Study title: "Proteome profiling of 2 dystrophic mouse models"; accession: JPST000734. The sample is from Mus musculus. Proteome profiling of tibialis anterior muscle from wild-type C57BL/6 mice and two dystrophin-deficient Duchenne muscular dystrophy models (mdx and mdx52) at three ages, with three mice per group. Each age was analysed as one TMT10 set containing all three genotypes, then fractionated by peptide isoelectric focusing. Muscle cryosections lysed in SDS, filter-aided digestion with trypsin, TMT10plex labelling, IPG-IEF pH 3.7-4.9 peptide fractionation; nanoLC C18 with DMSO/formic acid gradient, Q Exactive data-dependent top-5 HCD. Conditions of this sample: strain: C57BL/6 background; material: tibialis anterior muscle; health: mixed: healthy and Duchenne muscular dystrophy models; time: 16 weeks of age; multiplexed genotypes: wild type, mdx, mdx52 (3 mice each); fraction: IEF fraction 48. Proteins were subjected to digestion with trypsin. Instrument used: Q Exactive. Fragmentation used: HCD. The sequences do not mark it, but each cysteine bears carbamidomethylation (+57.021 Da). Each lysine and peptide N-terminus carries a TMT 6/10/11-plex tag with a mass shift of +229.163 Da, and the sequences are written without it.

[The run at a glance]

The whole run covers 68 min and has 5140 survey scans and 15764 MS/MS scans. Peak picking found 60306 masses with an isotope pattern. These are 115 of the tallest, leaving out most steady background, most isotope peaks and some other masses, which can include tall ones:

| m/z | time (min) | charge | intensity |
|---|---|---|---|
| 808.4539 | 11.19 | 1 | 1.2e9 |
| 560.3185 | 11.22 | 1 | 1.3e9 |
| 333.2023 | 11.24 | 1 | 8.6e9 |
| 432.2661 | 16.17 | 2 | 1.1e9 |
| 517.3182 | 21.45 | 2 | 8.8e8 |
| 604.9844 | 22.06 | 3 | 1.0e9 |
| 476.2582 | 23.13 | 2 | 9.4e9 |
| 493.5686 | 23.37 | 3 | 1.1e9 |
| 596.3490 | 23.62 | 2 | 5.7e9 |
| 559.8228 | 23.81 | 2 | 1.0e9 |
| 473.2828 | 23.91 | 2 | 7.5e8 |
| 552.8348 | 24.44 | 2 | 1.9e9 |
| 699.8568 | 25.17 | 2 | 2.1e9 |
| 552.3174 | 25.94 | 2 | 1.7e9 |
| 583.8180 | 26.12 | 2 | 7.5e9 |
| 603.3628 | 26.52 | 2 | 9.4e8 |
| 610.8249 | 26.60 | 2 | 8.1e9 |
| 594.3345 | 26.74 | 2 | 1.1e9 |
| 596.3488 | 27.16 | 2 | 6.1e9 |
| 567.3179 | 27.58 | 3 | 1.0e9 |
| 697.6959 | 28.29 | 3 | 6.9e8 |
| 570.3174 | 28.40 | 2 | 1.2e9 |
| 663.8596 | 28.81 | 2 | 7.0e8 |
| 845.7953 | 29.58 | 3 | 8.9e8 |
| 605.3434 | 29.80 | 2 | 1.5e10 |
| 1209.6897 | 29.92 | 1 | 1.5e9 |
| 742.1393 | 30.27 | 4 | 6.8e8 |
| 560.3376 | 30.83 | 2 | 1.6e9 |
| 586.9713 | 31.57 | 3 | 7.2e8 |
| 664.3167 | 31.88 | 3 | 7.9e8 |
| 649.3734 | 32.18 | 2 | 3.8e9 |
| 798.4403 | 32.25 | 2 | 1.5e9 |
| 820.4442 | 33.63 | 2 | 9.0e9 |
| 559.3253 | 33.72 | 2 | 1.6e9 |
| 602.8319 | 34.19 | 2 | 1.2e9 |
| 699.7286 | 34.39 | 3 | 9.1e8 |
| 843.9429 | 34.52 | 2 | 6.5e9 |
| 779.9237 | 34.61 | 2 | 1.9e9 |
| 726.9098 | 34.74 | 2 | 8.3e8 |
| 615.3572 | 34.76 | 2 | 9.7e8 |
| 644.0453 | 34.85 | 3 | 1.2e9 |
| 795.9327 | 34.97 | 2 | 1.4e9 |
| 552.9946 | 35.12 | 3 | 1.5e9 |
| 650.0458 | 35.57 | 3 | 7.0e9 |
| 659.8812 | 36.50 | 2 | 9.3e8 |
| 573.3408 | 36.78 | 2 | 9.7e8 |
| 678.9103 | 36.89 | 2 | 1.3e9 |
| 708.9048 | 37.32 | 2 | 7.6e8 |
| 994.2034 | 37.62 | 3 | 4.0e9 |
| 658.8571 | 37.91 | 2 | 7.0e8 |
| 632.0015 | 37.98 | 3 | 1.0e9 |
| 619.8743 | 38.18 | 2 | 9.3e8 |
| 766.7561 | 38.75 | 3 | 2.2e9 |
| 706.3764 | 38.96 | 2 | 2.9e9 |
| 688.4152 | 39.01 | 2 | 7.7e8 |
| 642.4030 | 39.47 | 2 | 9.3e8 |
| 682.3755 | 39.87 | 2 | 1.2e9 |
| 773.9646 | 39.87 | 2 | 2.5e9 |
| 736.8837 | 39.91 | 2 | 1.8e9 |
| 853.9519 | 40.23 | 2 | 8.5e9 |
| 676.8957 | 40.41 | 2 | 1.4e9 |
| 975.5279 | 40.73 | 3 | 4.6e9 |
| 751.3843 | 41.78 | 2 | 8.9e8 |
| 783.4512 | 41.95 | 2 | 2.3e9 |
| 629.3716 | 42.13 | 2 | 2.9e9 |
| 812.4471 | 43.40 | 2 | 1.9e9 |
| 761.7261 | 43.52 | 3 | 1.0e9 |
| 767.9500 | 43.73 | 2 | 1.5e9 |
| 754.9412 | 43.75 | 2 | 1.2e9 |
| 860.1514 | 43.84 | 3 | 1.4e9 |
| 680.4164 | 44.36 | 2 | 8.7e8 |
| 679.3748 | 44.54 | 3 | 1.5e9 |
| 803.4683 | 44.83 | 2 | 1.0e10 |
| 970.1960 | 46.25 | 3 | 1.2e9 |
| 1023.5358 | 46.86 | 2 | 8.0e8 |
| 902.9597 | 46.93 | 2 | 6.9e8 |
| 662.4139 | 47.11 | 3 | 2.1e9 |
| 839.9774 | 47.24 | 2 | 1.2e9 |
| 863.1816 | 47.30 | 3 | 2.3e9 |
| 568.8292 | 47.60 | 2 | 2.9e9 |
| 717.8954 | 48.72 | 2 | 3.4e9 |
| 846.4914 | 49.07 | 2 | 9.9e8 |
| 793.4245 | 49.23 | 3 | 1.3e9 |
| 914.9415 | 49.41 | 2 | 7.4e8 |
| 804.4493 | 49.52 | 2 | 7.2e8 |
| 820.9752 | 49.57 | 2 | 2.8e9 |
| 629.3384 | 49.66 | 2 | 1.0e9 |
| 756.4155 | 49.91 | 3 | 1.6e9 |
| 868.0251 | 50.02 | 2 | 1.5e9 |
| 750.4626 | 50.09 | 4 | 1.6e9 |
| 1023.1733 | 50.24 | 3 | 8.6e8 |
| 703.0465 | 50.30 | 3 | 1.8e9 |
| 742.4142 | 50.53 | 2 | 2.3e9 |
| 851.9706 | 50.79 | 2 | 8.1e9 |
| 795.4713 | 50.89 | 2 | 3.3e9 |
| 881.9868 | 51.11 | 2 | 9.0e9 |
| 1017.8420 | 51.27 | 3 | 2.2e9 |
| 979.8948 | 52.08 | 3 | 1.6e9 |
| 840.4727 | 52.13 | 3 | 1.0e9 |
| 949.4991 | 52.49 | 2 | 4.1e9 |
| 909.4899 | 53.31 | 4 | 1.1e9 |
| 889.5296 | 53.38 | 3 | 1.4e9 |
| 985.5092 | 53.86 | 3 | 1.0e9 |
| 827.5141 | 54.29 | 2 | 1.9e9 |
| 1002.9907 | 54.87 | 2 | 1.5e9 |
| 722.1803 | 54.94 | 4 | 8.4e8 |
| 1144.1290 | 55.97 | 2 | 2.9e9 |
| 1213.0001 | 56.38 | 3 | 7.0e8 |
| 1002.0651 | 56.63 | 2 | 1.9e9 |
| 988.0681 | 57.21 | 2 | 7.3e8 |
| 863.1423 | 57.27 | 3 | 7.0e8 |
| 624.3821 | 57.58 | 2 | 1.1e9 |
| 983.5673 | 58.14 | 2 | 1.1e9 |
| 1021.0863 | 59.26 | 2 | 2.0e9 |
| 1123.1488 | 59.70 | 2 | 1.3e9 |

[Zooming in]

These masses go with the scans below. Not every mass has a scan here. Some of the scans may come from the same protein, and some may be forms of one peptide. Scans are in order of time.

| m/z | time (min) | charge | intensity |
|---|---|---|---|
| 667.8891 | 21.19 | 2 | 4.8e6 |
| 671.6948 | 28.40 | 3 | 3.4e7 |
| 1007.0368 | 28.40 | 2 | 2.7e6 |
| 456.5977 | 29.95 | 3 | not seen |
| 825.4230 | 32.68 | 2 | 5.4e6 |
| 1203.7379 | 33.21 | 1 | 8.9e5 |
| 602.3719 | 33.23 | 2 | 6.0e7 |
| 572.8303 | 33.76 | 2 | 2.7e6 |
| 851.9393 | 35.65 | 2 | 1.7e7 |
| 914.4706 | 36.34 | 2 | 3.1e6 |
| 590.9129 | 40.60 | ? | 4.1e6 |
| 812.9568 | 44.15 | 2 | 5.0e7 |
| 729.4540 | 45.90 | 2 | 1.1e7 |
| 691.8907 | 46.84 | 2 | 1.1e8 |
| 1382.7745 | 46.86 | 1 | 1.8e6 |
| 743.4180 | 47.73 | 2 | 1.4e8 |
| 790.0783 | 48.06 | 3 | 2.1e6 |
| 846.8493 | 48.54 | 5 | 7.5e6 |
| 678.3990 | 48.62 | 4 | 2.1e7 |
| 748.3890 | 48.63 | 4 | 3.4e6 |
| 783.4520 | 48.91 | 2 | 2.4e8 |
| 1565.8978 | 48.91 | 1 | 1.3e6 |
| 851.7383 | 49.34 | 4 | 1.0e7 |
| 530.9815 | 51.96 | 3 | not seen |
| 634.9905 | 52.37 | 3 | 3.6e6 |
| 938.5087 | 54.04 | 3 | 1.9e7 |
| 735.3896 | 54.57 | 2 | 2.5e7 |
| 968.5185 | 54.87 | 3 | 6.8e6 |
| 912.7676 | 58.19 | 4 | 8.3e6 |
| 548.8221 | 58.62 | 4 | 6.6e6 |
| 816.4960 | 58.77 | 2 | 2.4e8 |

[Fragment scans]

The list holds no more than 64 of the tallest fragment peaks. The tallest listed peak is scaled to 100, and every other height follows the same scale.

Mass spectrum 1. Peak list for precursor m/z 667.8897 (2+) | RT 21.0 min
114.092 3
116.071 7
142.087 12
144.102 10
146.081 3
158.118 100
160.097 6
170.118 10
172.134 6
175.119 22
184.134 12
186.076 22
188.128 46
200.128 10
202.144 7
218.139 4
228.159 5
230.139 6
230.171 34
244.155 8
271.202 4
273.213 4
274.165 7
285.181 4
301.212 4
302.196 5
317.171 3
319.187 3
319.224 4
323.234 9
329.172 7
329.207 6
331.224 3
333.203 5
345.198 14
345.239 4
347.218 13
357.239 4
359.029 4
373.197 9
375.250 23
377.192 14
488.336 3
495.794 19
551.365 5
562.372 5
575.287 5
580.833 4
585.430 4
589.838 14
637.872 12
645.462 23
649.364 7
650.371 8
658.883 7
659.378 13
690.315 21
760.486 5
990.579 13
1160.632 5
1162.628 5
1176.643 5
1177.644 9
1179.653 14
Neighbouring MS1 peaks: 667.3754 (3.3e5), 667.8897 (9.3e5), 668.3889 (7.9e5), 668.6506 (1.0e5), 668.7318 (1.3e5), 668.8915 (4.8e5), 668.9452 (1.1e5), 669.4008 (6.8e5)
Sequence: DTEDKLR
Chance of being right: 75%
Alternatives: none close
From: E3 ubiquitin-protein ligase RNF123 (Rnf123, Q5XPI3), if the peptide is right
Marked peaks: 175.119 -> y1 | 230.171 -> intact tag | 345.198 -> b1 | 495.794 -> y6²⁺ | 575.287 -> b3 | 580.833 -> b6²⁺ | 645.462 -> y3 | 658.883 -> precursor-H2O²⁺ | 659.378 -> precursor-NH3²⁺ | 690.315 -> b4 | 760.486 -> y4 | 990.579 -> y6

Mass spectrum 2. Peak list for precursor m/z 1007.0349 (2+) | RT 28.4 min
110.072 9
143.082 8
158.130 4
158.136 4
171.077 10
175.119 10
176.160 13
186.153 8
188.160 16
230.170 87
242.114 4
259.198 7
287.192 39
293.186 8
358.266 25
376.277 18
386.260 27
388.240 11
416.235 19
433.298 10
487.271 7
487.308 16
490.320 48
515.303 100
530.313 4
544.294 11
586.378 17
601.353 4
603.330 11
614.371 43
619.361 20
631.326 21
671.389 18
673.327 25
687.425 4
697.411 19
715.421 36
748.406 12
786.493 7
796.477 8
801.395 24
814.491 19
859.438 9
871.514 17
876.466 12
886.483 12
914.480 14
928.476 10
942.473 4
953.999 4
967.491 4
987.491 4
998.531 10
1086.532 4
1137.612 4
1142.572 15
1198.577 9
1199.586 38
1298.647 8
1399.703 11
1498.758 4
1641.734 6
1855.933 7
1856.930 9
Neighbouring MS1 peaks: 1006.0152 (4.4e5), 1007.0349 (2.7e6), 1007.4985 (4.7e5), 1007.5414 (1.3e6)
Sequence: GVEVTVGHEQEEGGK
Chance of being right: 99%
Alternatives: none close
From: Glutamine amidotransferase-like class 1 domain-containing protein 3, mitochondrial (Gatd3, Q9D172)
Marked peaks: 110.072 -> imm H | 230.170 -> intact tag | 259.198 -> a1 | 287.192 -> b1 | 358.266 -> a2 | 376.277 -> y1 | 386.260 -> b2 | 433.298 -> y2 | 487.308 -> a3 | 490.320 -> y3 | 515.303 -> b3 | 586.378 -> a4 | 601.353 -> y4-H2O | 614.371 -> b4 | 619.361 -> y4 | 687.425 -> a5 | 697.411 -> b5-H2O | 715.421 -> b5 | 748.406 -> y5 | 786.493 -> a6 | 796.477 -> b6-H2O | 814.491 -> b6 | 859.438 -> y6-NH3 | 871.514 -> b7 | 876.466 -> y6 | 987.491 -> y7-H2O | 998.531 -> precursor-NH3²⁺ | 1137.612 -> b9 | 1142.572 -> y8 | 1199.586 -> y9 | 1298.647 -> y10 | 1399.703 -> y11

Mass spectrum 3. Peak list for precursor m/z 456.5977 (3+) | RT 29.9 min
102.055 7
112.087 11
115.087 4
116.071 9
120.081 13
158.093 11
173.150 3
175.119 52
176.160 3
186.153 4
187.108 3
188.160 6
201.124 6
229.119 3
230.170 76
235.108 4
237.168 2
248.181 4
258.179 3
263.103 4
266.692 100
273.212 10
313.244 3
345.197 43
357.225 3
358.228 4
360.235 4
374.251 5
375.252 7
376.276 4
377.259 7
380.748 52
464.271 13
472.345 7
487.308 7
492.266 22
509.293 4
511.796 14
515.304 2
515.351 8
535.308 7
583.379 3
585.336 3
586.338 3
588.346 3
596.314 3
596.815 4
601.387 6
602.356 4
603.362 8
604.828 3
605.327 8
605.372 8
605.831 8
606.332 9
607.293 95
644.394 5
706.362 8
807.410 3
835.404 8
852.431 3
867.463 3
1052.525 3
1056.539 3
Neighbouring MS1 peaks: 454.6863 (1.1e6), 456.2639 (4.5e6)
Sequence: DFDVEKR picked at isotope +1
Chance of being right: 99%
Alternatives: none close
From: Myosin XVIIIb (Myo18b, E9PV66)
Marked peaks: 102.055 -> imm E | 112.087 -> imm R-NH3 | 120.081 -> imm F | 158.093 -> y1-NH3 | 175.119 -> y1 | 201.124 -> int(VE-CO) | 229.119 -> int(VE) | 230.170 -> intact tag | 235.108 -> int(FD-CO) | 258.179 -> y2-NH3²⁺ | 263.103 -> int(FD) | 266.692 -> y2²⁺ | 345.197 -> b1 | 380.748 -> y4²⁺ | 464.271 -> a2 | 487.308 -> int(EK) | 492.266 -> b2 | 511.796 -> y6²⁺ | 515.351 -> y2-NH3 | 607.293 -> b3 | 644.394 -> y3-NH3 | 706.362 -> b4 | 807.410 -> a5 | 835.404 -> b5

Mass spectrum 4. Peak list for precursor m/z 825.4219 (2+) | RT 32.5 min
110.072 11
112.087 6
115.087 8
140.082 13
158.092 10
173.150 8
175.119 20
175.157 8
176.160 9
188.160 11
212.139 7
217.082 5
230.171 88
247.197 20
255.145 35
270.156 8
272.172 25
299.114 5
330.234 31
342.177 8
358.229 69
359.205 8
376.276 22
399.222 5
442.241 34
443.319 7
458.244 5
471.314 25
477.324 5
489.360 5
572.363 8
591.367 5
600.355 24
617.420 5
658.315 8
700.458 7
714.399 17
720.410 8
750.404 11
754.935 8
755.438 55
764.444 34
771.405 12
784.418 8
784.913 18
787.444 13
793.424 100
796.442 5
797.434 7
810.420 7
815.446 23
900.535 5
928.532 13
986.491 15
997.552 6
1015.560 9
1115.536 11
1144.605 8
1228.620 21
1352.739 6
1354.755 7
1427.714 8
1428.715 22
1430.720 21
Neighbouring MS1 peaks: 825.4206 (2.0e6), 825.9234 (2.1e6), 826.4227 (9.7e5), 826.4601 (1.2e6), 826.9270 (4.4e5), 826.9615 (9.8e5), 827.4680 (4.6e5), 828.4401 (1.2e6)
Sequence: QLENTISEM[Oxidation]SPR
Chance of being right: 99%
Alternatives: none close
From: Sickle tail protein (Skt, A2AQ25)
Marked peaks: 112.087 -> imm R-NH3 | 158.092 -> y1-NH3 | 175.119 -> y1 | 230.171 -> intact tag | 255.145 -> y2-NH3 | 272.172 -> y2 | 330.234 -> a1 | 342.177 -> y3-NH3 | 358.229 -> b1 | 359.205 -> y3 | 442.241 -> y4-CH4SO | 443.319 -> a2 | 471.314 -> b2 | 572.363 -> a3 | 600.355 -> b3 | 658.315 -> y6-CH4SO | 714.399 -> b4 | 771.405 -> y7-CH4SO | 793.424 -> precursor-CH4SO²⁺ | 797.434 -> b5-H2O | 815.446 -> b5 | 900.535 -> a6 | 928.532 -> b6 | 986.491 -> y9-CH4SO | 997.552 -> b7-H2O | 1015.560 -> b7 | 1115.536 -> y10-CH4SO | 1144.605 -> b8 | 1228.620 -> y11-CH4SO

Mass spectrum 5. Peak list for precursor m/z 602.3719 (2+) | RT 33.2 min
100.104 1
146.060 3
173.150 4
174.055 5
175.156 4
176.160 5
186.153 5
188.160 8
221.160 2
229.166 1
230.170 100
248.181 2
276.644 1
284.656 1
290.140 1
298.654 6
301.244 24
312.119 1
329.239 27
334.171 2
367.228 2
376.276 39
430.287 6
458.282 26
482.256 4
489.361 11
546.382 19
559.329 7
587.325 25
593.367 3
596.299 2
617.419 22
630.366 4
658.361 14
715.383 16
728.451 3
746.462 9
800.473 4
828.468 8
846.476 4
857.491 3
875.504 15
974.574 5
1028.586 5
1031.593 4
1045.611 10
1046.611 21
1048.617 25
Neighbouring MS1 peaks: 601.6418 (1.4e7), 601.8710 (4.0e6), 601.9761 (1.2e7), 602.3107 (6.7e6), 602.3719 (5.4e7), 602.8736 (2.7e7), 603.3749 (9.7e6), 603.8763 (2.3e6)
Sequence: VEEAGLK
Chance of being right: 99%
Alternatives: none close
From: E3 ubiquitin-protein ligase RNF123 (Rnf123, Q5XPI3)
Marked peaks: 230.170 -> intact tag | 301.244 -> a1 | 329.239 -> b1 | 376.276 -> y1 | 430.287 -> a2 | 458.282 -> b2 | 489.361 -> y2 | 546.382 -> y3 | 559.329 -> a3 | 587.325 -> b3 | 593.367 -> precursor-H2O²⁺ | 617.419 -> y4 | 630.366 -> a4 | 658.361 -> b4 | 715.383 -> b5 | 728.451 -> y5-H2O | 746.462 -> y5 | 800.473 -> a6 | 828.468 -> b6 | 857.491 -> y6-H2O | 875.504 -> y6

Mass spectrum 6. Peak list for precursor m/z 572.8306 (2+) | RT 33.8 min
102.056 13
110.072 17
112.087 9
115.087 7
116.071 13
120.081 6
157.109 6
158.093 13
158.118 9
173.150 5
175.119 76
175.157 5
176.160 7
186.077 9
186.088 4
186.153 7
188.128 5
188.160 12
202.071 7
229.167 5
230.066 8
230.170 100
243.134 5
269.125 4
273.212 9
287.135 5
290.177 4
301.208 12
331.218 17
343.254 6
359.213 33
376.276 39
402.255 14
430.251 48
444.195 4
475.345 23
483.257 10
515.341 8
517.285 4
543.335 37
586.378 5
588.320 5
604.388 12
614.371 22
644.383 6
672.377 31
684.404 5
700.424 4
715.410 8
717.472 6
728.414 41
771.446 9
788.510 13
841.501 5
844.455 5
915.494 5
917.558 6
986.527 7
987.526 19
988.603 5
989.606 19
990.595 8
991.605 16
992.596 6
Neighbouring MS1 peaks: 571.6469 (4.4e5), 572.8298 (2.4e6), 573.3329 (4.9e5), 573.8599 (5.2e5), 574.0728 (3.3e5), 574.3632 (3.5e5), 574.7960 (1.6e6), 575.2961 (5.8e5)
Sequence: AELANIER
Chance of being right: 99%
Alternatives: none close
From: STE20-like serine/threonine-protein kinase (Slk, O54988)
Marked peaks: 102.056 -> imm E | 112.087 -> imm R-NH3 | 157.109 -> y1-H2O | 158.093 -> y1-NH3 | 175.119 -> y1 | 230.170 -> intact tag | 273.212 -> a1 | 287.135 -> y2-NH3 | 301.208 -> b1 | 402.255 -> a2 | 430.251 -> b2 | 515.341 -> a3 | 543.335 -> b3 | 586.378 -> a4 | 614.371 -> b4 | 700.424 -> a5 | 715.410 -> y6 | 728.414 -> b5 | 841.501 -> b6 | 844.455 -> y7

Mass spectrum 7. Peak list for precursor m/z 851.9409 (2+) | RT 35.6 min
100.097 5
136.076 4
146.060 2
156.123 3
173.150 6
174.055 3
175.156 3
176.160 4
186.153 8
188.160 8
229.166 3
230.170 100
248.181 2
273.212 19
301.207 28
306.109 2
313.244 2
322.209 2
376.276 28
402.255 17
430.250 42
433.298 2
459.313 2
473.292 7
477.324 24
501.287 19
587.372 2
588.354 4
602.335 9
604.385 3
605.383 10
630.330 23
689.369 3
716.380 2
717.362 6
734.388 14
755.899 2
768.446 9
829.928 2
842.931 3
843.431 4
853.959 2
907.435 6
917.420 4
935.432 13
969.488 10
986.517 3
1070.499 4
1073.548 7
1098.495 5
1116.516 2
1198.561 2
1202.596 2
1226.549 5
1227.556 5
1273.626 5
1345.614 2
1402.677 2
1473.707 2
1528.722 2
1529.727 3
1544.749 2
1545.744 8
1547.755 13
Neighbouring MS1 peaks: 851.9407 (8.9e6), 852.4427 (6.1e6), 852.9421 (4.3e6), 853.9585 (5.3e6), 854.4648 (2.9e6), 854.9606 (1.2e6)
Sequence: AEAESW[Dioxidation]YQTK
Chance of being right: 90%
Alternatives: none close
From: Keratin, type II cytoskeletal 6A (Krt6a, P50446) (or a close relative), a common contaminant
Marked peaks: 136.076 -> imm Y | 230.170 -> intact tag | 273.212 -> a1 | 301.207 -> b1 | 306.109 -> int(SW[Dioxidation]) | 376.276 -> y1 | 402.255 -> a2 | 430.250 -> b2 | 459.313 -> y2-H2O | 473.292 -> a3 | 477.324 -> y2 | 501.287 -> b3 | 587.372 -> y3-H2O | 588.354 -> y3-NH3 | 602.335 -> a4 | 605.383 -> y3 | 630.330 -> b4 | 689.369 -> a5 | 717.362 -> b5 | 768.446 -> y4 | 842.931 -> precursor-H2O²⁺ | 843.431 -> precursor-NH3²⁺ | 907.435 -> a6 | 917.420 -> b6-H2O | 935.432 -> b6 | 969.488 -> y5-NH3 | 986.517 -> y5 | 1070.499 -> a7 | 1073.548 -> y6 | 1098.495 -> b7 | 1198.561 -> a8 | 1202.596 -> y7 | 1226.549 -> b8 | 1227.556 -> b8 M+1 | 1273.626 -> y8 | 1402.677 -> y9

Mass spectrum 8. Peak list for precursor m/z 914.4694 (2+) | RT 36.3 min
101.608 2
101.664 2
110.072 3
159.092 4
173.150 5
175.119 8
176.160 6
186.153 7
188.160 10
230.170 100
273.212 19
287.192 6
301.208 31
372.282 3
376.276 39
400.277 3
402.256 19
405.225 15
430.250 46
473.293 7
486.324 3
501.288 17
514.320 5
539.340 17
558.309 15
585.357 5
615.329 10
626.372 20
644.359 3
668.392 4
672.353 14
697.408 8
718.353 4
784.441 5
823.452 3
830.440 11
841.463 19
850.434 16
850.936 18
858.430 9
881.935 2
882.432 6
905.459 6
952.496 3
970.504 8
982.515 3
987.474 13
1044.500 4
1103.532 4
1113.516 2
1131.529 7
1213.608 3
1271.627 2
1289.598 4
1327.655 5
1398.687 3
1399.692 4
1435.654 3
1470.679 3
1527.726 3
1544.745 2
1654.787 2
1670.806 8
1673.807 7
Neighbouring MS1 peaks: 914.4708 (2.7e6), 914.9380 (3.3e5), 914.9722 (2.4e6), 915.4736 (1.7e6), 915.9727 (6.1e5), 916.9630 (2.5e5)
Sequence: AEAGGGWEGSASYK
Chance of being right: 99%
Alternatives: none close
From: WW domain-binding protein 2 (Wbp2, P97765)
Marked peaks: 159.092 -> imm W | 230.170 -> intact tag | 273.212 -> a1 | 301.208 -> b1 | 376.276 -> y1 | 402.256 -> a2 | 430.250 -> b2 | 473.293 -> a3 | 501.288 -> b3 | 539.340 -> y2 | 558.309 -> b4 | 615.329 -> b5 | 626.372 -> y3 | 644.359 -> a6 | 672.353 -> b6 | 697.408 -> y4 | 784.441 -> y5 | 823.452 -> y6-H2O | 830.440 -> a7 | 841.463 -> y6 | 858.430 -> b7 | 905.459 -> precursor-H2O²⁺ | 952.496 -> y7-H2O | 970.504 -> y7 | 987.474 -> b8 | 1044.500 -> b9 | 1103.532 -> a10 | 1113.516 -> b10-H2O | 1131.529 -> b10 | 1213.608 -> y9 | 1289.598 -> b12 | 1327.655 -> y11 | 1398.687 -> y12 | 1399.692 -> y12 M+1 | 1527.726 -> y13

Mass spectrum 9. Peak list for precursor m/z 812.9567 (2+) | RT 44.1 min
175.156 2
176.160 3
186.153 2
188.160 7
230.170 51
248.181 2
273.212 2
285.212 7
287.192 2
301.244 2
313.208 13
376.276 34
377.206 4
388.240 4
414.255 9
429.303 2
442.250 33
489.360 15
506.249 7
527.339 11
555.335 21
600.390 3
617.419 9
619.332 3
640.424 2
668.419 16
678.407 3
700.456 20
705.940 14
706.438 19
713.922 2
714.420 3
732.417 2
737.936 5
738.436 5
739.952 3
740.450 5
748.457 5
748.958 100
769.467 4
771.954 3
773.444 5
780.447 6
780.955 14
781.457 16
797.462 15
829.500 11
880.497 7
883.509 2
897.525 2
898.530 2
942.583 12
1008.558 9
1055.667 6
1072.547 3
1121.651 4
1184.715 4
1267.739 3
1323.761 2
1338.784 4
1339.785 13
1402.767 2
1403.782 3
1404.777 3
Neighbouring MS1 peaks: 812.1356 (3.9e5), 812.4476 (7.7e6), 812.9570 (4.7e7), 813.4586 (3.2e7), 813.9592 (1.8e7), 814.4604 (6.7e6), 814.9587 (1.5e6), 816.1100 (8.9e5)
Sequence: M[Oxidation]EILEM[Oxidation]QLK
Chance of being right: 90%
Alternatives: none close
From: Tropomyosin alpha-4 chain (Tpm4, Q6IRU2)
Marked peaks: 230.170 -> intact tag | 376.276 -> y1 | 377.206 -> b1 | 442.250 -> b2-CH4SO | 489.360 -> y2 | 506.249 -> b2 | 555.335 -> b3-CH4SO | 600.390 -> y3-NH3 | 617.419 -> y3 | 619.332 -> b3 | 668.419 -> b4-CH4SO | 700.456 -> y4-CH4SO | 732.417 -> b4 | 780.955 -> precursor-CH4SO²⁺ | 781.457 -> precursor-CH4SO²⁺ M+1 | 797.462 -> b5-CH4SO | 829.500 -> y5-CH4SO | 942.583 -> y6-CH4SO | 1055.667 -> y7-CH4SO | 1184.715 -> y8-CH4SO

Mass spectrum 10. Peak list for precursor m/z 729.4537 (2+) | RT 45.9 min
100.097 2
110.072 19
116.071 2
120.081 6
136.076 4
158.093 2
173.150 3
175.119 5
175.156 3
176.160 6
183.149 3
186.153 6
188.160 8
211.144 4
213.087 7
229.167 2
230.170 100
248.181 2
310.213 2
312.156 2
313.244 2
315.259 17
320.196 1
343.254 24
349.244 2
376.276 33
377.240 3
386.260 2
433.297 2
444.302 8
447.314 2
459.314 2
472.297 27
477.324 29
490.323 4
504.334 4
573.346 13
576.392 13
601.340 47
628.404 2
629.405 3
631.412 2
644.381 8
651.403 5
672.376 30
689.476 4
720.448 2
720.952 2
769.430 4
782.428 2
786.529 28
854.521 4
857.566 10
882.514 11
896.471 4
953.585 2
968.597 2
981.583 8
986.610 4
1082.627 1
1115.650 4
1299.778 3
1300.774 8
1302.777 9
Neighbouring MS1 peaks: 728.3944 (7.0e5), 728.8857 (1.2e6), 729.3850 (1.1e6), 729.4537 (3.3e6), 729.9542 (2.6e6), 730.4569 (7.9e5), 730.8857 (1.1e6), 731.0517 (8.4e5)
Sequence: LEEAPLVTK
Chance of being right: 99%
Alternatives: none close
From: Tether containing UBX domain for GLUT4 (Aspscr1, Q8VBT9)
Marked peaks: 183.149 -> int(PL-CO) | 211.144 -> int(PL) | 230.170 -> intact tag | 310.213 -> int(PLV) | 315.259 -> a1 | 343.254 -> b1 | 376.276 -> y1 | 444.302 -> a2 | 459.314 -> y2-H2O | 472.297 -> b2 | 477.324 -> y2 | 573.346 -> a3 | 576.392 -> y3 | 601.340 -> b3 | 644.381 -> a4 | 672.376 -> b4 | 689.476 -> y4 | 720.448 -> precursor-H2O²⁺ | 720.952 -> precursor-H2O²⁺ M+1 | 769.430 -> b5 | 786.529 -> y5 | 854.521 -> a6 | 857.566 -> y6 | 882.514 -> b6 | 953.585 -> a7 | 968.597 -> y7-H2O | 981.583 -> b7 | 986.610 -> y7 | 1082.627 -> b8 | 1115.650 -> y8

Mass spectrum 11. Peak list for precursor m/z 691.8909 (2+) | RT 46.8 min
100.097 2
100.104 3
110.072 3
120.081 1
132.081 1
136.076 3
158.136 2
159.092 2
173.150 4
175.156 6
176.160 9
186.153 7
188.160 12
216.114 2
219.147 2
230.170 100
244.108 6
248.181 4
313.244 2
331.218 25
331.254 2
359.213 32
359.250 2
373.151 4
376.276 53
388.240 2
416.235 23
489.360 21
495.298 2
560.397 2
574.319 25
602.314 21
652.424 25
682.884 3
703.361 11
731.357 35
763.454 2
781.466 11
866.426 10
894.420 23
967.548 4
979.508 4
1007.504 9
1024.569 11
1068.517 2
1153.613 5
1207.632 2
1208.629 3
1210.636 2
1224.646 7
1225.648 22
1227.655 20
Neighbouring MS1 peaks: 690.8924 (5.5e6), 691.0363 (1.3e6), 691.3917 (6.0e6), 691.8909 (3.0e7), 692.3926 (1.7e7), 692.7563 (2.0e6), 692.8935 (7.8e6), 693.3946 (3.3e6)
Sequence: EGWEYLK
Chance of being right: 99%
Alternatives: none close
From: MICOS complex subunit MIC13 (Micos13, Q8R404)
Marked peaks: 136.076 -> imm Y | 159.092 -> imm W | 216.114 -> int(GW-CO) | 230.170 -> intact tag | 244.108 -> int(GW) | 331.218 -> a1 | 359.213 -> b1 | 359.250 -> y1-NH3 | 373.151 -> int(GWE) | 376.276 -> y1 | 388.240 -> a2 | 416.235 -> b2 | 489.360 -> y2 | 574.319 -> a3 | 602.314 -> b3 | 652.424 -> y3 | 682.884 -> precursor-H2O²⁺ | 703.361 -> a4 | 731.357 -> b4 | 763.454 -> y4-H2O | 781.466 -> y4 | 866.426 -> a5 | 894.420 -> b5 | 967.548 -> y5 | 979.508 -> a6 | 1007.504 -> b6 | 1024.569 -> y6

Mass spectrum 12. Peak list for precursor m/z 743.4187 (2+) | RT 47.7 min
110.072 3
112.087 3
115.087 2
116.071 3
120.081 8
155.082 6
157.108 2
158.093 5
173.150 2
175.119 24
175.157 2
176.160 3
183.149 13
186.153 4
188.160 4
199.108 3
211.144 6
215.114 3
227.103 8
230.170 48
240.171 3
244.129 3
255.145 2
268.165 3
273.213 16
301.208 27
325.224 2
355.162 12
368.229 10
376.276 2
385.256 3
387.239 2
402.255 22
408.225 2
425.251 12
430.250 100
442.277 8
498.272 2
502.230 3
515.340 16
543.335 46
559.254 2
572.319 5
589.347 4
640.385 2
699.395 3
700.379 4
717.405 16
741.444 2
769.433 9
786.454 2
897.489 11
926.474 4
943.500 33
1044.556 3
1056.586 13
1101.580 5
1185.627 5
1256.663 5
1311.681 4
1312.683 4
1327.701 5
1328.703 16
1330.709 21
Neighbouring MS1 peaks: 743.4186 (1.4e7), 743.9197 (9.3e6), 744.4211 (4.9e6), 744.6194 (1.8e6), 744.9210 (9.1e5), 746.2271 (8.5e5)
Sequence: AEIPEQFGPIR
Chance of being right: 99%
Alternatives: none close
From: Echinoderm microtubule-associated protein-like 1 (Eml1, Q05BC3)
Marked peaks: 112.087 -> imm R-NH3 | 120.081 -> imm F | 155.082 -> int(GP) | 157.108 -> y1-H2O | 158.093 -> y1-NH3 | 175.119 -> y1 | 183.149 -> int(IP-CO) | 199.108 -> int(PE-CO) | 211.144 -> int(IP) | 227.103 -> int(PE) | 230.170 -> intact tag | 268.165 -> int(GPI) | 273.213 -> a1 | 301.208 -> b1 | 355.162 -> int(PEQ) | 368.229 -> y3-NH3 | 385.256 -> y3 | 402.255 -> a2 | 425.251 -> y4-NH3 | 430.250 -> b2 | 442.277 -> y4 | 502.230 -> int(PEQF) | 515.340 -> a3 | 543.335 -> b3 | 559.254 -> int(PEQFG) | 572.319 -> y5-NH3 | 589.347 -> y5 | 640.385 -> b4 | 700.379 -> y6-NH3 | 717.405 -> y6 | 769.433 -> b5 | 897.489 -> b6 | 926.474 -> y8-NH3 | 943.500 -> y8 | 1044.556 -> b7 | 1056.586 -> y9 | 1101.580 -> b8 | 1185.627 -> y10

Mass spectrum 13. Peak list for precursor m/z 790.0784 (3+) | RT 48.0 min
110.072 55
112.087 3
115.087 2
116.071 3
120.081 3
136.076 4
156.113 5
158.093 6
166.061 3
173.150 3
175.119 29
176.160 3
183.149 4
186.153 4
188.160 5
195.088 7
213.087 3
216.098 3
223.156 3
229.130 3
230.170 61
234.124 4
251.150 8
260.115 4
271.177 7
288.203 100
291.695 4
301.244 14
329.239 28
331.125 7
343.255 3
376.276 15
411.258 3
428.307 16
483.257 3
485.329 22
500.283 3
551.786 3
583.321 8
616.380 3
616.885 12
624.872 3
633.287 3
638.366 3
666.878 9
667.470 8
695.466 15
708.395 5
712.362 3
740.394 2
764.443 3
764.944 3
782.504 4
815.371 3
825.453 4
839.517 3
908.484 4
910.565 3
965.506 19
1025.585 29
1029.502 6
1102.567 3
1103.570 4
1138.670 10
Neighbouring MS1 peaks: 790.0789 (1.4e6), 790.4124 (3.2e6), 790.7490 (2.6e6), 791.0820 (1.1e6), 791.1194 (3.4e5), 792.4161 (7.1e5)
Sequence: VVGPISGADLHGM[Oxidation]LEM[Oxidation]PDLR
Chance of being right: 99%
Alternatives: none close
From: Desmoglein-1 (DSG1, Q02413, Homo sapiens), a common contaminant
Marked peaks: 110.072 -> imm H | 112.087 -> imm R-NH3 | 158.093 -> y1-NH3 | 175.119 -> y1 | 195.088 -> int(HG) | 213.087 -> int(PD) | 216.098 -> int(SGA) | 223.156 -> int(LH-CO) | 230.170 -> intact tag | 251.150 -> int(LH) | 271.177 -> y2-NH3 | 288.203 -> y2 | 301.244 -> a1 | 329.239 -> b1 | 331.125 -> int(SGAD) | 428.307 -> b2 | 483.257 -> y4-NH3 | 485.329 -> b3 | 500.283 -> y4 | 583.321 -> y5-CH4SO | 638.366 -> b11²⁺ | 666.878 -> b12²⁺ | 667.470 -> a5 | 695.466 -> b5 | 712.362 -> y6-CH4SO | 740.394 -> b13²⁺ | 782.504 -> b6 | 839.517 -> b7 | 910.565 -> b8 | 1025.585 -> b9 | 1029.502 -> y9-CH4SO | 1138.670 -> b10

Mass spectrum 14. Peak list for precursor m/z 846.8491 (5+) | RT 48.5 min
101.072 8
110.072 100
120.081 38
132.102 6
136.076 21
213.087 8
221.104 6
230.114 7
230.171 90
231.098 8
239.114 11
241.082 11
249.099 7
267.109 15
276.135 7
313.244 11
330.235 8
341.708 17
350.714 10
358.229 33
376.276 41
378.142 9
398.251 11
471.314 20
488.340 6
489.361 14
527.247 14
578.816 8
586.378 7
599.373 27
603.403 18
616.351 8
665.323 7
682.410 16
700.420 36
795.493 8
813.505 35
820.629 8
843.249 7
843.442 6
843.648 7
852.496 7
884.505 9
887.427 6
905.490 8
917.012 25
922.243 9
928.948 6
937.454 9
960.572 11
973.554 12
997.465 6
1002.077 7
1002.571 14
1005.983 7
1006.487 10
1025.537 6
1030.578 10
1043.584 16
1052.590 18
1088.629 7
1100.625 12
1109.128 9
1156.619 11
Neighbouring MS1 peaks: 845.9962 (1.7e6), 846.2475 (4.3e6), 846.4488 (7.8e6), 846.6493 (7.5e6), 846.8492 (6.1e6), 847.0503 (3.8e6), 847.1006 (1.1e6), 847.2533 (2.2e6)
Sequence: QLQTLFQEEKELGTLHTEETQEGSQKHEEL picked at isotope +3
Chance of being right: 99%
Alternatives: none close
From: UDP-glucose:glycoprotein glucosyltransferase 1 (Uggt1, Q6P5E4)
Marked peaks: 101.072 -> imm Q | 110.072 -> imm H | 120.081 -> imm F | 132.102 -> y1 | 213.087 -> int(TE-H2O) | 221.104 -> int(HT-H2O) | 230.114 -> int(QT) | 230.171 -> intact tag | 231.098 -> int(TE) | 239.114 -> int(HT) | 249.099 -> int(HE-H2O) | 267.109 -> int(HE) | 276.135 -> int(FQ) | 330.235 -> a1 | 358.229 -> b1 | 471.314 -> b2 | 527.247 -> y4 | 578.816 -> y8²⁺ | 599.373 -> b3 | 616.351 -> int(EEK) | 682.410 -> b4-H2O | 700.420 -> b4 | 795.493 -> b5-H2O | 813.505 -> b5 | 852.496 -> b10²⁺ | 884.505 -> y5 | 917.012 -> b11²⁺ | 928.948 -> y14-NH3²⁺ | 937.454 -> y14²⁺ | 960.572 -> b6 | 973.554 -> b12²⁺ | 997.465 -> y15-NH3²⁺ | 1005.983 -> y15²⁺ | 1006.487 -> y15²⁺ M+1 | 1043.584 -> b14-H2O²⁺ | 1052.590 -> b14²⁺ | 1088.629 -> b7 | 1100.625 -> b15-NH3²⁺ | 1109.128 -> b15²⁺ | 1156.619 -> y8

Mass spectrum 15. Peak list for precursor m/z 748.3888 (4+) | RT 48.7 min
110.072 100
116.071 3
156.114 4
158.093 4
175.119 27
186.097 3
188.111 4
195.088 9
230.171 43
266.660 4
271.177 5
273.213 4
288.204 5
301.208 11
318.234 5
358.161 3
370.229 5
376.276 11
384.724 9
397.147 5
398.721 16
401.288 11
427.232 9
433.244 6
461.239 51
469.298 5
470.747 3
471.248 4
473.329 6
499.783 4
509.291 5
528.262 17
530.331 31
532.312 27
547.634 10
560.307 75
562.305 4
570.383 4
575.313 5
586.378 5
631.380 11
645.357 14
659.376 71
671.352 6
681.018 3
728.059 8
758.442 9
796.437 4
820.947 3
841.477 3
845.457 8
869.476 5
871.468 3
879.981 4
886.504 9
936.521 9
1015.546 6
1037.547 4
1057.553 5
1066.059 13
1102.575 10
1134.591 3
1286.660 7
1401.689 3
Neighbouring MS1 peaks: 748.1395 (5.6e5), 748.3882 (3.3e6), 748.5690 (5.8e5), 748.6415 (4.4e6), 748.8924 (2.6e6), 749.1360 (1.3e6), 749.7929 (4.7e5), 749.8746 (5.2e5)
Sequence: ACVVHGSDLKDM[Oxidation]TSEQLDEILR
Chance of being right: 99%
Alternatives: none close
From: Sodium/potassium-transporting ATPase subunit alpha-2 (Atp1a2, Q6PIE5)
Marked peaks: 110.072 -> imm H | 158.093 -> y1-NH3 | 175.119 -> y1 | 195.088 -> int(HG) | 230.171 -> intact tag | 271.177 -> y2-NH3 | 273.213 -> a1 | 288.204 -> y2 | 301.208 -> b1 | 358.161 -> int(LDE) | 397.147 -> int(HGSD) | 398.721 -> b5²⁺ | 401.288 -> y3 | 427.232 -> b6²⁺ | 433.244 -> a2 | 461.239 -> b2 | 470.747 -> b7²⁺ | 471.248 -> int(LDEI) | 509.291 -> b10³⁺ | 528.262 -> b8²⁺ | 530.331 -> y4 | 532.312 -> a3 | 547.634 -> b11³⁺ | 560.307 -> b3 | 586.378 -> int(DLK) | 631.380 -> a4 | 645.357 -> y5 | 659.376 -> b4 | 758.442 -> y6 | 796.437 -> b5 | 820.947 -> b11²⁺ | 869.476 -> y7-NH3 | 886.504 -> y7 | 1015.546 -> y8 | 1102.575 -> y9 | 1286.660 -> y11-CH4SO | 1401.689 -> y12-CH4SO

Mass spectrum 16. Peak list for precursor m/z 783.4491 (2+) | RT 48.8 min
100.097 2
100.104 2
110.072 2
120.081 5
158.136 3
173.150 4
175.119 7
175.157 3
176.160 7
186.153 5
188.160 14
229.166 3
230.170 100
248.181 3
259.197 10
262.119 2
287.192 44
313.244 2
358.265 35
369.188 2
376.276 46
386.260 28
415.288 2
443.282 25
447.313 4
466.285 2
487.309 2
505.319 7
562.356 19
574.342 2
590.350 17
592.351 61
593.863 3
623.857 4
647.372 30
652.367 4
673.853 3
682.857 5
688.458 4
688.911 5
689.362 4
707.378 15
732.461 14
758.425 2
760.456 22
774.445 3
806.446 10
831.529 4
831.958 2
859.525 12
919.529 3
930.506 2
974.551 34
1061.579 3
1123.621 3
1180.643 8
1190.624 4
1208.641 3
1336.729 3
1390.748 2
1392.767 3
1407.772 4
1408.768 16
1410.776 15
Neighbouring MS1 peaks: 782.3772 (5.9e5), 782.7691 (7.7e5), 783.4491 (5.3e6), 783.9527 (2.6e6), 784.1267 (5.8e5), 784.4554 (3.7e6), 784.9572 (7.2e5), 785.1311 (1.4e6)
Sequence: GVGFGLVDSEK
Chance of being right: 99%
Alternatives: none close
From: Calsequestrin-1 (Casq1, O09165)
Marked peaks: 120.081 -> imm F | 230.170 -> intact tag | 259.197 -> a1 | 262.119 -> int(GFG) | 287.192 -> b1 | 358.265 -> a2 | 376.276 -> y1 | 386.260 -> b2 | 415.288 -> a3 | 443.282 -> b3 | 487.309 -> y2-H2O | 505.319 -> y2 | 562.356 -> a4 | 574.342 -> y3-H2O | 590.350 -> b4 | 592.351 -> y3 | 647.372 -> b5 | 689.362 -> y4-H2O | 707.378 -> y4 | 732.461 -> a6 | 760.456 -> b6 | 774.445 -> precursor-H2O²⁺ | 806.446 -> y5 | 831.529 -> a7 | 859.525 -> b7 | 919.529 -> y6 | 974.551 -> b8 | 1061.579 -> b9 | 1123.621 -> y8 | 1180.643 -> y9 | 1190.624 -> b10

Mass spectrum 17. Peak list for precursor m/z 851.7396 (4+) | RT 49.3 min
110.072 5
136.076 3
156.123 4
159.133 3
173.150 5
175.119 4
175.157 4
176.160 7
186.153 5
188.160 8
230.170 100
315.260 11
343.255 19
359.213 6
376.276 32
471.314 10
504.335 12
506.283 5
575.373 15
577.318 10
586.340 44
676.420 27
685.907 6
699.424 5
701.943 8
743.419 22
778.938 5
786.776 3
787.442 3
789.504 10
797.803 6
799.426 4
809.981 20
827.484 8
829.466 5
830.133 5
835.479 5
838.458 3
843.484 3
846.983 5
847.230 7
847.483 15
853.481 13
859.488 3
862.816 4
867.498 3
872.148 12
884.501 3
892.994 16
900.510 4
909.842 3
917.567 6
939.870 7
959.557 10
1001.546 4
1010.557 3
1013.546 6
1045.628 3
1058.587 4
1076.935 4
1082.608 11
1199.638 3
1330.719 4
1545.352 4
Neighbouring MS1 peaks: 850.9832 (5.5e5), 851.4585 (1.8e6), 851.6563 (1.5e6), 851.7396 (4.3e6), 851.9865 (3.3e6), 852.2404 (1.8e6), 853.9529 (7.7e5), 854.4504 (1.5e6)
Sequence: LQDLQGEKDALDSEKQQITAQK picked at isotope +1
Chance of being right: 99%
Alternatives: none close
From: Protein diaphanous homolog 1 (Diaph1, O08808)
Marked peaks: 230.170 -> intact tag | 315.260 -> a1 | 343.255 -> b1 | 376.276 -> y1 | 471.314 -> b2 | 504.335 -> y2 | 575.373 -> y3 | 586.340 -> b3 | 676.420 -> y4 | 685.907 -> b8²⁺ | 699.424 -> b4 | 701.943 -> y8²⁺ | 743.419 -> b9²⁺ | 778.938 -> b10²⁺ | 786.776 -> b15³⁺ | 789.504 -> y5 | 809.981 -> y10²⁺ | 827.484 -> b5 | 829.466 -> b16³⁺ | 835.479 -> b11²⁺ | 846.983 -> precursor-H2O⁴⁺ | 847.230 -> precursor-NH3⁴⁺ | 847.483 -> precursor-NH3⁴⁺ M+1 | 859.488 -> y17³⁺ | 867.498 -> y11²⁺ | 872.148 -> b17³⁺ | 884.501 -> b6 | 892.994 -> b12²⁺ | 909.842 -> b18³⁺ | 917.567 -> y6 | 939.870 -> y19³⁺ | 959.557 -> y13²⁺ | 1013.546 -> b7 | 1045.628 -> y7

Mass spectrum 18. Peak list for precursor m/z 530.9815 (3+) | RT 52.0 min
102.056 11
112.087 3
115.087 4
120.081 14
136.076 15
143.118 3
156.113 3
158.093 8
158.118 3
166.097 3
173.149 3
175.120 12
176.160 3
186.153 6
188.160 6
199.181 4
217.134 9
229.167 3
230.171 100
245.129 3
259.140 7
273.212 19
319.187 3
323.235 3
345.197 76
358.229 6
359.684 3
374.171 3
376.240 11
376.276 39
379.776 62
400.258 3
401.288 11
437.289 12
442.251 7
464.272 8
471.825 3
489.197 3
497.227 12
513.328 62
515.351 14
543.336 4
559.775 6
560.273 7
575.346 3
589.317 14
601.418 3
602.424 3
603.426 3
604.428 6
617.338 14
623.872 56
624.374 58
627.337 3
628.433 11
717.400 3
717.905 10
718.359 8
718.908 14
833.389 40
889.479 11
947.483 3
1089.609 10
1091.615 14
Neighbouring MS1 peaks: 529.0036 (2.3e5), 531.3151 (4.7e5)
Sequence: DPFEDLLRK
Chance of being right: 99%
Alternatives: none close
From: DENN domain-containing protein 1A (Dennd1a, Q8K382)
Marked peaks: 102.056 -> imm E | 112.087 -> imm R-NH3 | 120.081 -> imm F | 217.134 -> int(PF-CO) | 230.171 -> intact tag | 245.129 -> int(PF) | 323.235 -> y3²⁺ | 345.197 -> b1 | 374.171 -> int(PFE) | 376.276 -> y1 | 379.776 -> y4²⁺ | 437.289 -> y5²⁺ | 442.251 -> b2 | 489.197 -> int(PFED) | 515.351 -> y2-NH3 | 575.346 -> y7²⁺ | 589.317 -> b3 | 623.872 -> y8²⁺ | 624.374 -> y8²⁺ M+1 | 628.433 -> y3-NH3 | 718.359 -> b4 | 833.389 -> b5

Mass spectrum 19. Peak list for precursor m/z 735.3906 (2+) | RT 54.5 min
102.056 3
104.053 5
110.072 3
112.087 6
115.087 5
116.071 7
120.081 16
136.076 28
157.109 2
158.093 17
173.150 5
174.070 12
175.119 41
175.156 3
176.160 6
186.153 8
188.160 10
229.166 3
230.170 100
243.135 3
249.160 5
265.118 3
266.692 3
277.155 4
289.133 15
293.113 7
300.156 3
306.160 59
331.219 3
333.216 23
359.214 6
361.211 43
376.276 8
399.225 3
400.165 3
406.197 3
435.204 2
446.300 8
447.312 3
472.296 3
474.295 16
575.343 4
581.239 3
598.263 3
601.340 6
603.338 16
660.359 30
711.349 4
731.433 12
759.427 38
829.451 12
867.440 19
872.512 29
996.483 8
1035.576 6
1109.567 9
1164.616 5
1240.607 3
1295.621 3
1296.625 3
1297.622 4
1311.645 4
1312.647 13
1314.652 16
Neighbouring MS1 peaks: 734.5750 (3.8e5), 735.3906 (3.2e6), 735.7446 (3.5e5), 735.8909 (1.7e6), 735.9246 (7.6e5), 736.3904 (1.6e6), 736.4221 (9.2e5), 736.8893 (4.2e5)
Sequence: MIEGVLYEMR
Chance of being right: 99%
Alternatives: none close
From: Myosin-binding protein C, fast-type (Mybpc2, Q5XKE0)
Marked peaks: 102.056 -> imm E | 104.053 -> imm M | 112.087 -> imm R-NH3 | 136.076 -> imm Y | 157.109 -> y1-H2O | 158.093 -> y1-NH3 | 175.119 -> y1 | 230.170 -> intact tag | 243.135 -> int(IE) | 249.160 -> int(LY-CO) | 265.118 -> int(YE-CO) | 277.155 -> int(LY) | 289.133 -> y2-NH3 | 293.113 -> int(YE) | 300.156 -> int(IEG) | 306.160 -> y2 | 333.216 -> a1 | 361.211 -> b1 | 399.225 -> int(IEGV) | 406.197 -> int(LYE) | 435.204 -> y3 | 446.300 -> a2 | 474.295 -> b2 | 575.343 -> a3 | 581.239 -> y4-NH3 | 598.263 -> y4 | 603.338 -> b3 | 660.359 -> b4 | 711.349 -> y5 | 731.433 -> a5 | 759.427 -> b5 | 867.440 -> y7 | 872.512 -> b6 | 996.483 -> y8 | 1035.576 -> b7 | 1109.567 -> y9 | 1164.616 -> b8

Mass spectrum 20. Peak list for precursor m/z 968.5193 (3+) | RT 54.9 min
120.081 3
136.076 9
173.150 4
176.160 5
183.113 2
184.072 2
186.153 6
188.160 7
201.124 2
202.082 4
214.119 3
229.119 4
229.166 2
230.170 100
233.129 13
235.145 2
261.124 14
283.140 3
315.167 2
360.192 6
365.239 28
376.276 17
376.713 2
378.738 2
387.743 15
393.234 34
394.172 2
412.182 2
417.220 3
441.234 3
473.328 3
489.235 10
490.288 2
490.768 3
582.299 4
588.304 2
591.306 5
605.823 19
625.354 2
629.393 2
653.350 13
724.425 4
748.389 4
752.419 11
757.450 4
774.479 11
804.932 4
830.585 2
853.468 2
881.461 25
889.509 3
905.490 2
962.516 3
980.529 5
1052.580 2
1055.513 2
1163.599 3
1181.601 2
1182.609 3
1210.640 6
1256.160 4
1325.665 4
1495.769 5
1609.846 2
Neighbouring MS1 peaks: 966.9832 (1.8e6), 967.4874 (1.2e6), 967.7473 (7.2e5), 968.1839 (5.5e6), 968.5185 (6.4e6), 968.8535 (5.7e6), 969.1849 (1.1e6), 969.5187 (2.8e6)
Sequence: YPYVEVNSILGIDSAYDQNRK picked at isotope +1
Chance of being right: 99%
Alternatives: none close
From: UDP-glucose:glycoprotein glucosyltransferase 1 (Uggt1, Q6P5E4)
Marked peaks: 136.076 -> imm Y | 183.113 -> int(SI-H2O) | 184.072 -> int(NS-H2O) | 201.124 -> int(SI) | 202.082 -> int(NS) | 214.119 -> int(VN) | 229.119 -> int(VE) | 230.170 -> intact tag | 233.129 -> int(PY-CO) | 261.124 -> int(PY) | 315.167 -> int(NSI) | 360.192 -> int(PYV) | 365.239 -> a1 | 376.276 -> y1 | 387.743 -> y4²⁺ | 393.234 -> b1 | 489.235 -> int(PYVE) | 490.288 -> b2 | 588.304 -> int(PYVEV) | 605.823 -> y8²⁺ | 625.354 -> a3 | 629.393 -> y3-NH3 | 653.350 -> b3 | 724.425 -> a4 | 748.389 -> y11²⁺ | 752.419 -> b4 | 757.450 -> y4-NH3 | 774.479 -> y4 | 804.932 -> y12²⁺ | 853.468 -> a5 | 881.461 -> b5 | 889.509 -> y5 | 962.516 -> precursor-NH3³⁺ | 980.529 -> b6 | 1163.599 -> b8-H2O | 1181.601 -> b8 | 1182.609 -> b8 M+1 | 1210.640 -> y8 | 1325.665 -> y9 | 1495.769 -> y11

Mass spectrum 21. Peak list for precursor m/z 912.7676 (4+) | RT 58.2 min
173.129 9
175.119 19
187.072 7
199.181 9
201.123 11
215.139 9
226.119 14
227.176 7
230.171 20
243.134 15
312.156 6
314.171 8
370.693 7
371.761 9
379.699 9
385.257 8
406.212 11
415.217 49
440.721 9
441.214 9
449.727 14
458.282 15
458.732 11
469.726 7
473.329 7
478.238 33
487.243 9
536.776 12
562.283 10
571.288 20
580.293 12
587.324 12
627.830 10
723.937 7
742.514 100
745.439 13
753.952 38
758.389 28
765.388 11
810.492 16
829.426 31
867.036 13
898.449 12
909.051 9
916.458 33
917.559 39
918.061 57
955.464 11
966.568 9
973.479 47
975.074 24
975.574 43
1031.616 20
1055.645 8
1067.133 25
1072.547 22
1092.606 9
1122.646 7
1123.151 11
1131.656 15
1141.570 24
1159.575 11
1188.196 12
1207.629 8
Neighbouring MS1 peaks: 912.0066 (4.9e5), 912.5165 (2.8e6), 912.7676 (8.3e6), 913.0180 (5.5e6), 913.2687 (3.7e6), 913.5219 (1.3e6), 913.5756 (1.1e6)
Sequence: not identified

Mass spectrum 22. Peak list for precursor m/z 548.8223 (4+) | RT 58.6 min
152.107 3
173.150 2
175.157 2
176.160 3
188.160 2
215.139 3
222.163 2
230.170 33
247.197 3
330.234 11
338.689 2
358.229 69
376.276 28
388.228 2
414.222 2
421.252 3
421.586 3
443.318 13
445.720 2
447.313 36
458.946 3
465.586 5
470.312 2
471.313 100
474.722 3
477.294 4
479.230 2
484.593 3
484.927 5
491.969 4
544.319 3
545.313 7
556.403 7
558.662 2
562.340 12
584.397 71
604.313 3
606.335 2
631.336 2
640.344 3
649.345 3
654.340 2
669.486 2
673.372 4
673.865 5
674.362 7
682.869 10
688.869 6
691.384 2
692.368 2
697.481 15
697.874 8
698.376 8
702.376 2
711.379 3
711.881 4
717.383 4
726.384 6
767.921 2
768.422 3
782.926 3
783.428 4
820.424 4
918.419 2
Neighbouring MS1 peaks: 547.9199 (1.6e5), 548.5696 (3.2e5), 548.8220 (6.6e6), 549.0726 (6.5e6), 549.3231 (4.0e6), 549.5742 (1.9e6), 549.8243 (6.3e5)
Sequence: QLLLTPSAVVIVEDAK with a calcium ion in place of two protons (+37.947 Da) (unlocalised)
Chance of being right: 90%
Alternatives: none close
From: Unconventional myosin-Ic (Myo1c, Q9WTI7)
Marked peaks: 215.139 -> int(LT) | 230.170 -> intact tag | 330.234 -> a1 | 358.229 -> b1 | 376.276 -> y1 | 443.318 -> a2 | 447.313 -> y2 | 471.313 -> b2 | 544.319 -> precursor-H2O⁴⁺ | 545.313 -> y3-NH3 | 556.403 -> a3 | 562.340 -> y3 | 584.397 -> b3 | 640.344 -> y10-H2O²⁺ | 649.345 -> y10²⁺ | 669.486 -> a4 | 688.869 -> y11-H2O²⁺ | 697.481 -> b4 | 697.874 -> y11²⁺ | 698.376 -> y11²⁺ M+1

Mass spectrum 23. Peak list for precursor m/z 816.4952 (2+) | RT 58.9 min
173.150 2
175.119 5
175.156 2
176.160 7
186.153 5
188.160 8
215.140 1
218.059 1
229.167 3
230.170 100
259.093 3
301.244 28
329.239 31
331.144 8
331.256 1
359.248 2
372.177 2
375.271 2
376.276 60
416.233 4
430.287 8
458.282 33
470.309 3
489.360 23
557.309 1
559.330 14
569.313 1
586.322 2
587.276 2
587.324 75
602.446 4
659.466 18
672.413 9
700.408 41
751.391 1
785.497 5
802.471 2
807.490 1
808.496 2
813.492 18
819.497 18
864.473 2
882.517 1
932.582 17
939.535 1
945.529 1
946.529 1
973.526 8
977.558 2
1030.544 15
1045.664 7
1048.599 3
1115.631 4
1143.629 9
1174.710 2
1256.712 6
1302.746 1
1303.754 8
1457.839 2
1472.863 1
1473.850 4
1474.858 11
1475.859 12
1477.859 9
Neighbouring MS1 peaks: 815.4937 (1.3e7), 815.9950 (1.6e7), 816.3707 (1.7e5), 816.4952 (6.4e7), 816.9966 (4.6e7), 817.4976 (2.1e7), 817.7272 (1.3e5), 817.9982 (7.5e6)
Sequence: VEEIICGLIK
Chance of being right: 99%
Alternatives: none close
From: Cytosolic 5'-nucleotidase 3A (Nt5c3a, Q9D020)
Marked peaks: 218.059 -> int(CG) | 230.170 -> intact tag | 259.093 -> int(EE) | 301.244 -> a1 | 329.239 -> b1 | 331.144 -> int(ICG) | 359.248 -> y1-NH3 | 372.177 -> int(EEI) | 376.276 -> y1 | 430.287 -> a2 | 458.282 -> b2 | 489.360 -> y2 | 559.330 -> a3 | 569.313 -> b3-H2O | 587.324 -> b3 | 602.446 -> y3 | 659.466 -> y4 | 672.413 -> a4 | 700.408 -> b4 | 785.497 -> a5 | 802.471 -> y5-NH3 | 807.490 -> precursor-H2O²⁺ | 813.492 -> b5 | 819.497 -> y5 | 932.582 -> y6 | 945.529 -> a6 | 946.529 -> a6 M+1 | 973.526 -> b6 | 1030.544 -> b7 | 1045.664 -> y7 | 1115.631 -> a8 | 1143.629 -> b8 | 1174.710 -> y8 | 1256.712 -> b9 | 1303.754 -> y9

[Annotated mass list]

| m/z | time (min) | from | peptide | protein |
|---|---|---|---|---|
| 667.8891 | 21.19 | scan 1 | DTEDKLR (uncertain) | Rnf123, if the peptide is right |
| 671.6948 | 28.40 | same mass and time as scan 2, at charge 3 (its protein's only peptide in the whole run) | GVEVTVGHEQEEGGK | Gatd3 (rests on one peptide) |
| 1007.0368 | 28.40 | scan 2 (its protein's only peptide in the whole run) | GVEVTVGHEQEEGGK | Gatd3 (rests on one peptide) |
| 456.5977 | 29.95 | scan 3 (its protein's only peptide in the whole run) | DFDVEKR picked at isotope +1 | Myo18b (rests on one peptide) |
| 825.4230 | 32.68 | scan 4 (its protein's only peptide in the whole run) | QLENTISEM[Oxidation]SPR | Skt (rests on one peptide) |
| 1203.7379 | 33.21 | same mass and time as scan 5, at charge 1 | VEEAGLK | Rnf123 |
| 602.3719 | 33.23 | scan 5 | VEEAGLK | Rnf123 |
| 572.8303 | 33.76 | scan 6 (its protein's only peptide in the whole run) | AELANIER | Slk (rests on one peptide) |
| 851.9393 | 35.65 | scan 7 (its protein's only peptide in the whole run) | AEAESW[Dioxidation]YQTK | Krt6a (or a close relative), a contaminant (rests on one peptide) |
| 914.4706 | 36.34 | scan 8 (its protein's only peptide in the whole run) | AEAGGGWEGSASYK | Wbp2 (rests on one peptide) |
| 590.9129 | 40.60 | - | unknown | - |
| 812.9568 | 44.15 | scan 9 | M[Oxidation]EILEM[Oxidation]QLK | Tpm4 |
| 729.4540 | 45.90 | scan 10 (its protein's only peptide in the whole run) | LEEAPLVTK | Aspscr1 (rests on one peptide) |
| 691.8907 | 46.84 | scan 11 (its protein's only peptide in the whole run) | EGWEYLK | Micos13 (rests on one peptide) |
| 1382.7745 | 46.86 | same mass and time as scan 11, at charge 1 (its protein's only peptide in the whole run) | EGWEYLK | Micos13 (rests on one peptide) |
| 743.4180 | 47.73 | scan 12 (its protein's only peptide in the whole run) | AEIPEQFGPIR | Eml1 (rests on one peptide) |
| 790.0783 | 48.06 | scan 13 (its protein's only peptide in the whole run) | VVGPISGADLHGM[Oxidation]LEM[Oxidation]PDLR | DSG1 of Homo sapiens, a contaminant (rests on one peptide) |
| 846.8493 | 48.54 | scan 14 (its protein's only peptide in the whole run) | QLQTLFQEEKELGTLHTEETQEGSQKHEEL picked at isotope +3 | Uggt1 (rests on one peptide) |
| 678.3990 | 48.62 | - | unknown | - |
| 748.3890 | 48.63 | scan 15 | ACVVHGSDLKDM[Oxidation]TSEQLDEILR | Atp1a2 |
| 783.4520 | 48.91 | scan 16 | GVGFGLVDSEK | Casq1 |
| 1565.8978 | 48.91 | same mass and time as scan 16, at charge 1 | GVGFGLVDSEK | Casq1 |
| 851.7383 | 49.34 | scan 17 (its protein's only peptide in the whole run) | LQDLQGEKDALDSEKQQITAQK picked at isotope +1 | Diaph1 (rests on one peptide) |
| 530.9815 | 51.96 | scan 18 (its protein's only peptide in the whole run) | DPFEDLLRK | Dennd1a (rests on one peptide) |
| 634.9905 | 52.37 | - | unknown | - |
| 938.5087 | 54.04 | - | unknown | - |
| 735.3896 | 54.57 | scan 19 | MIEGVLYEMR | Mybpc2 |
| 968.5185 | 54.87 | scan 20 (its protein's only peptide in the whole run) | YPYVEVNSILGIDSAYDQNRK picked at isotope +1 | Uggt1 (rests on one peptide) |
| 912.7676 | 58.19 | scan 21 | unknown | - |
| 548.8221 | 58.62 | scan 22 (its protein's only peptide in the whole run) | QLLLTPSAVVIVEDAK and a calcium ion in place of two protons (+37.947 Da), position not fixed by the fragments | Myo1c (rests on one peptide) |
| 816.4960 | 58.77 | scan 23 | VEEIICGLIK | Nt5c3a |

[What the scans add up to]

- Scans 14 and 20: 2 peptides of UDP-glucose:glycoprotein glucosyltransferase 1 (Uggt1, Q6P5E4). These scans cover residues 597-617 and 1522-1551 of its 1551 residues.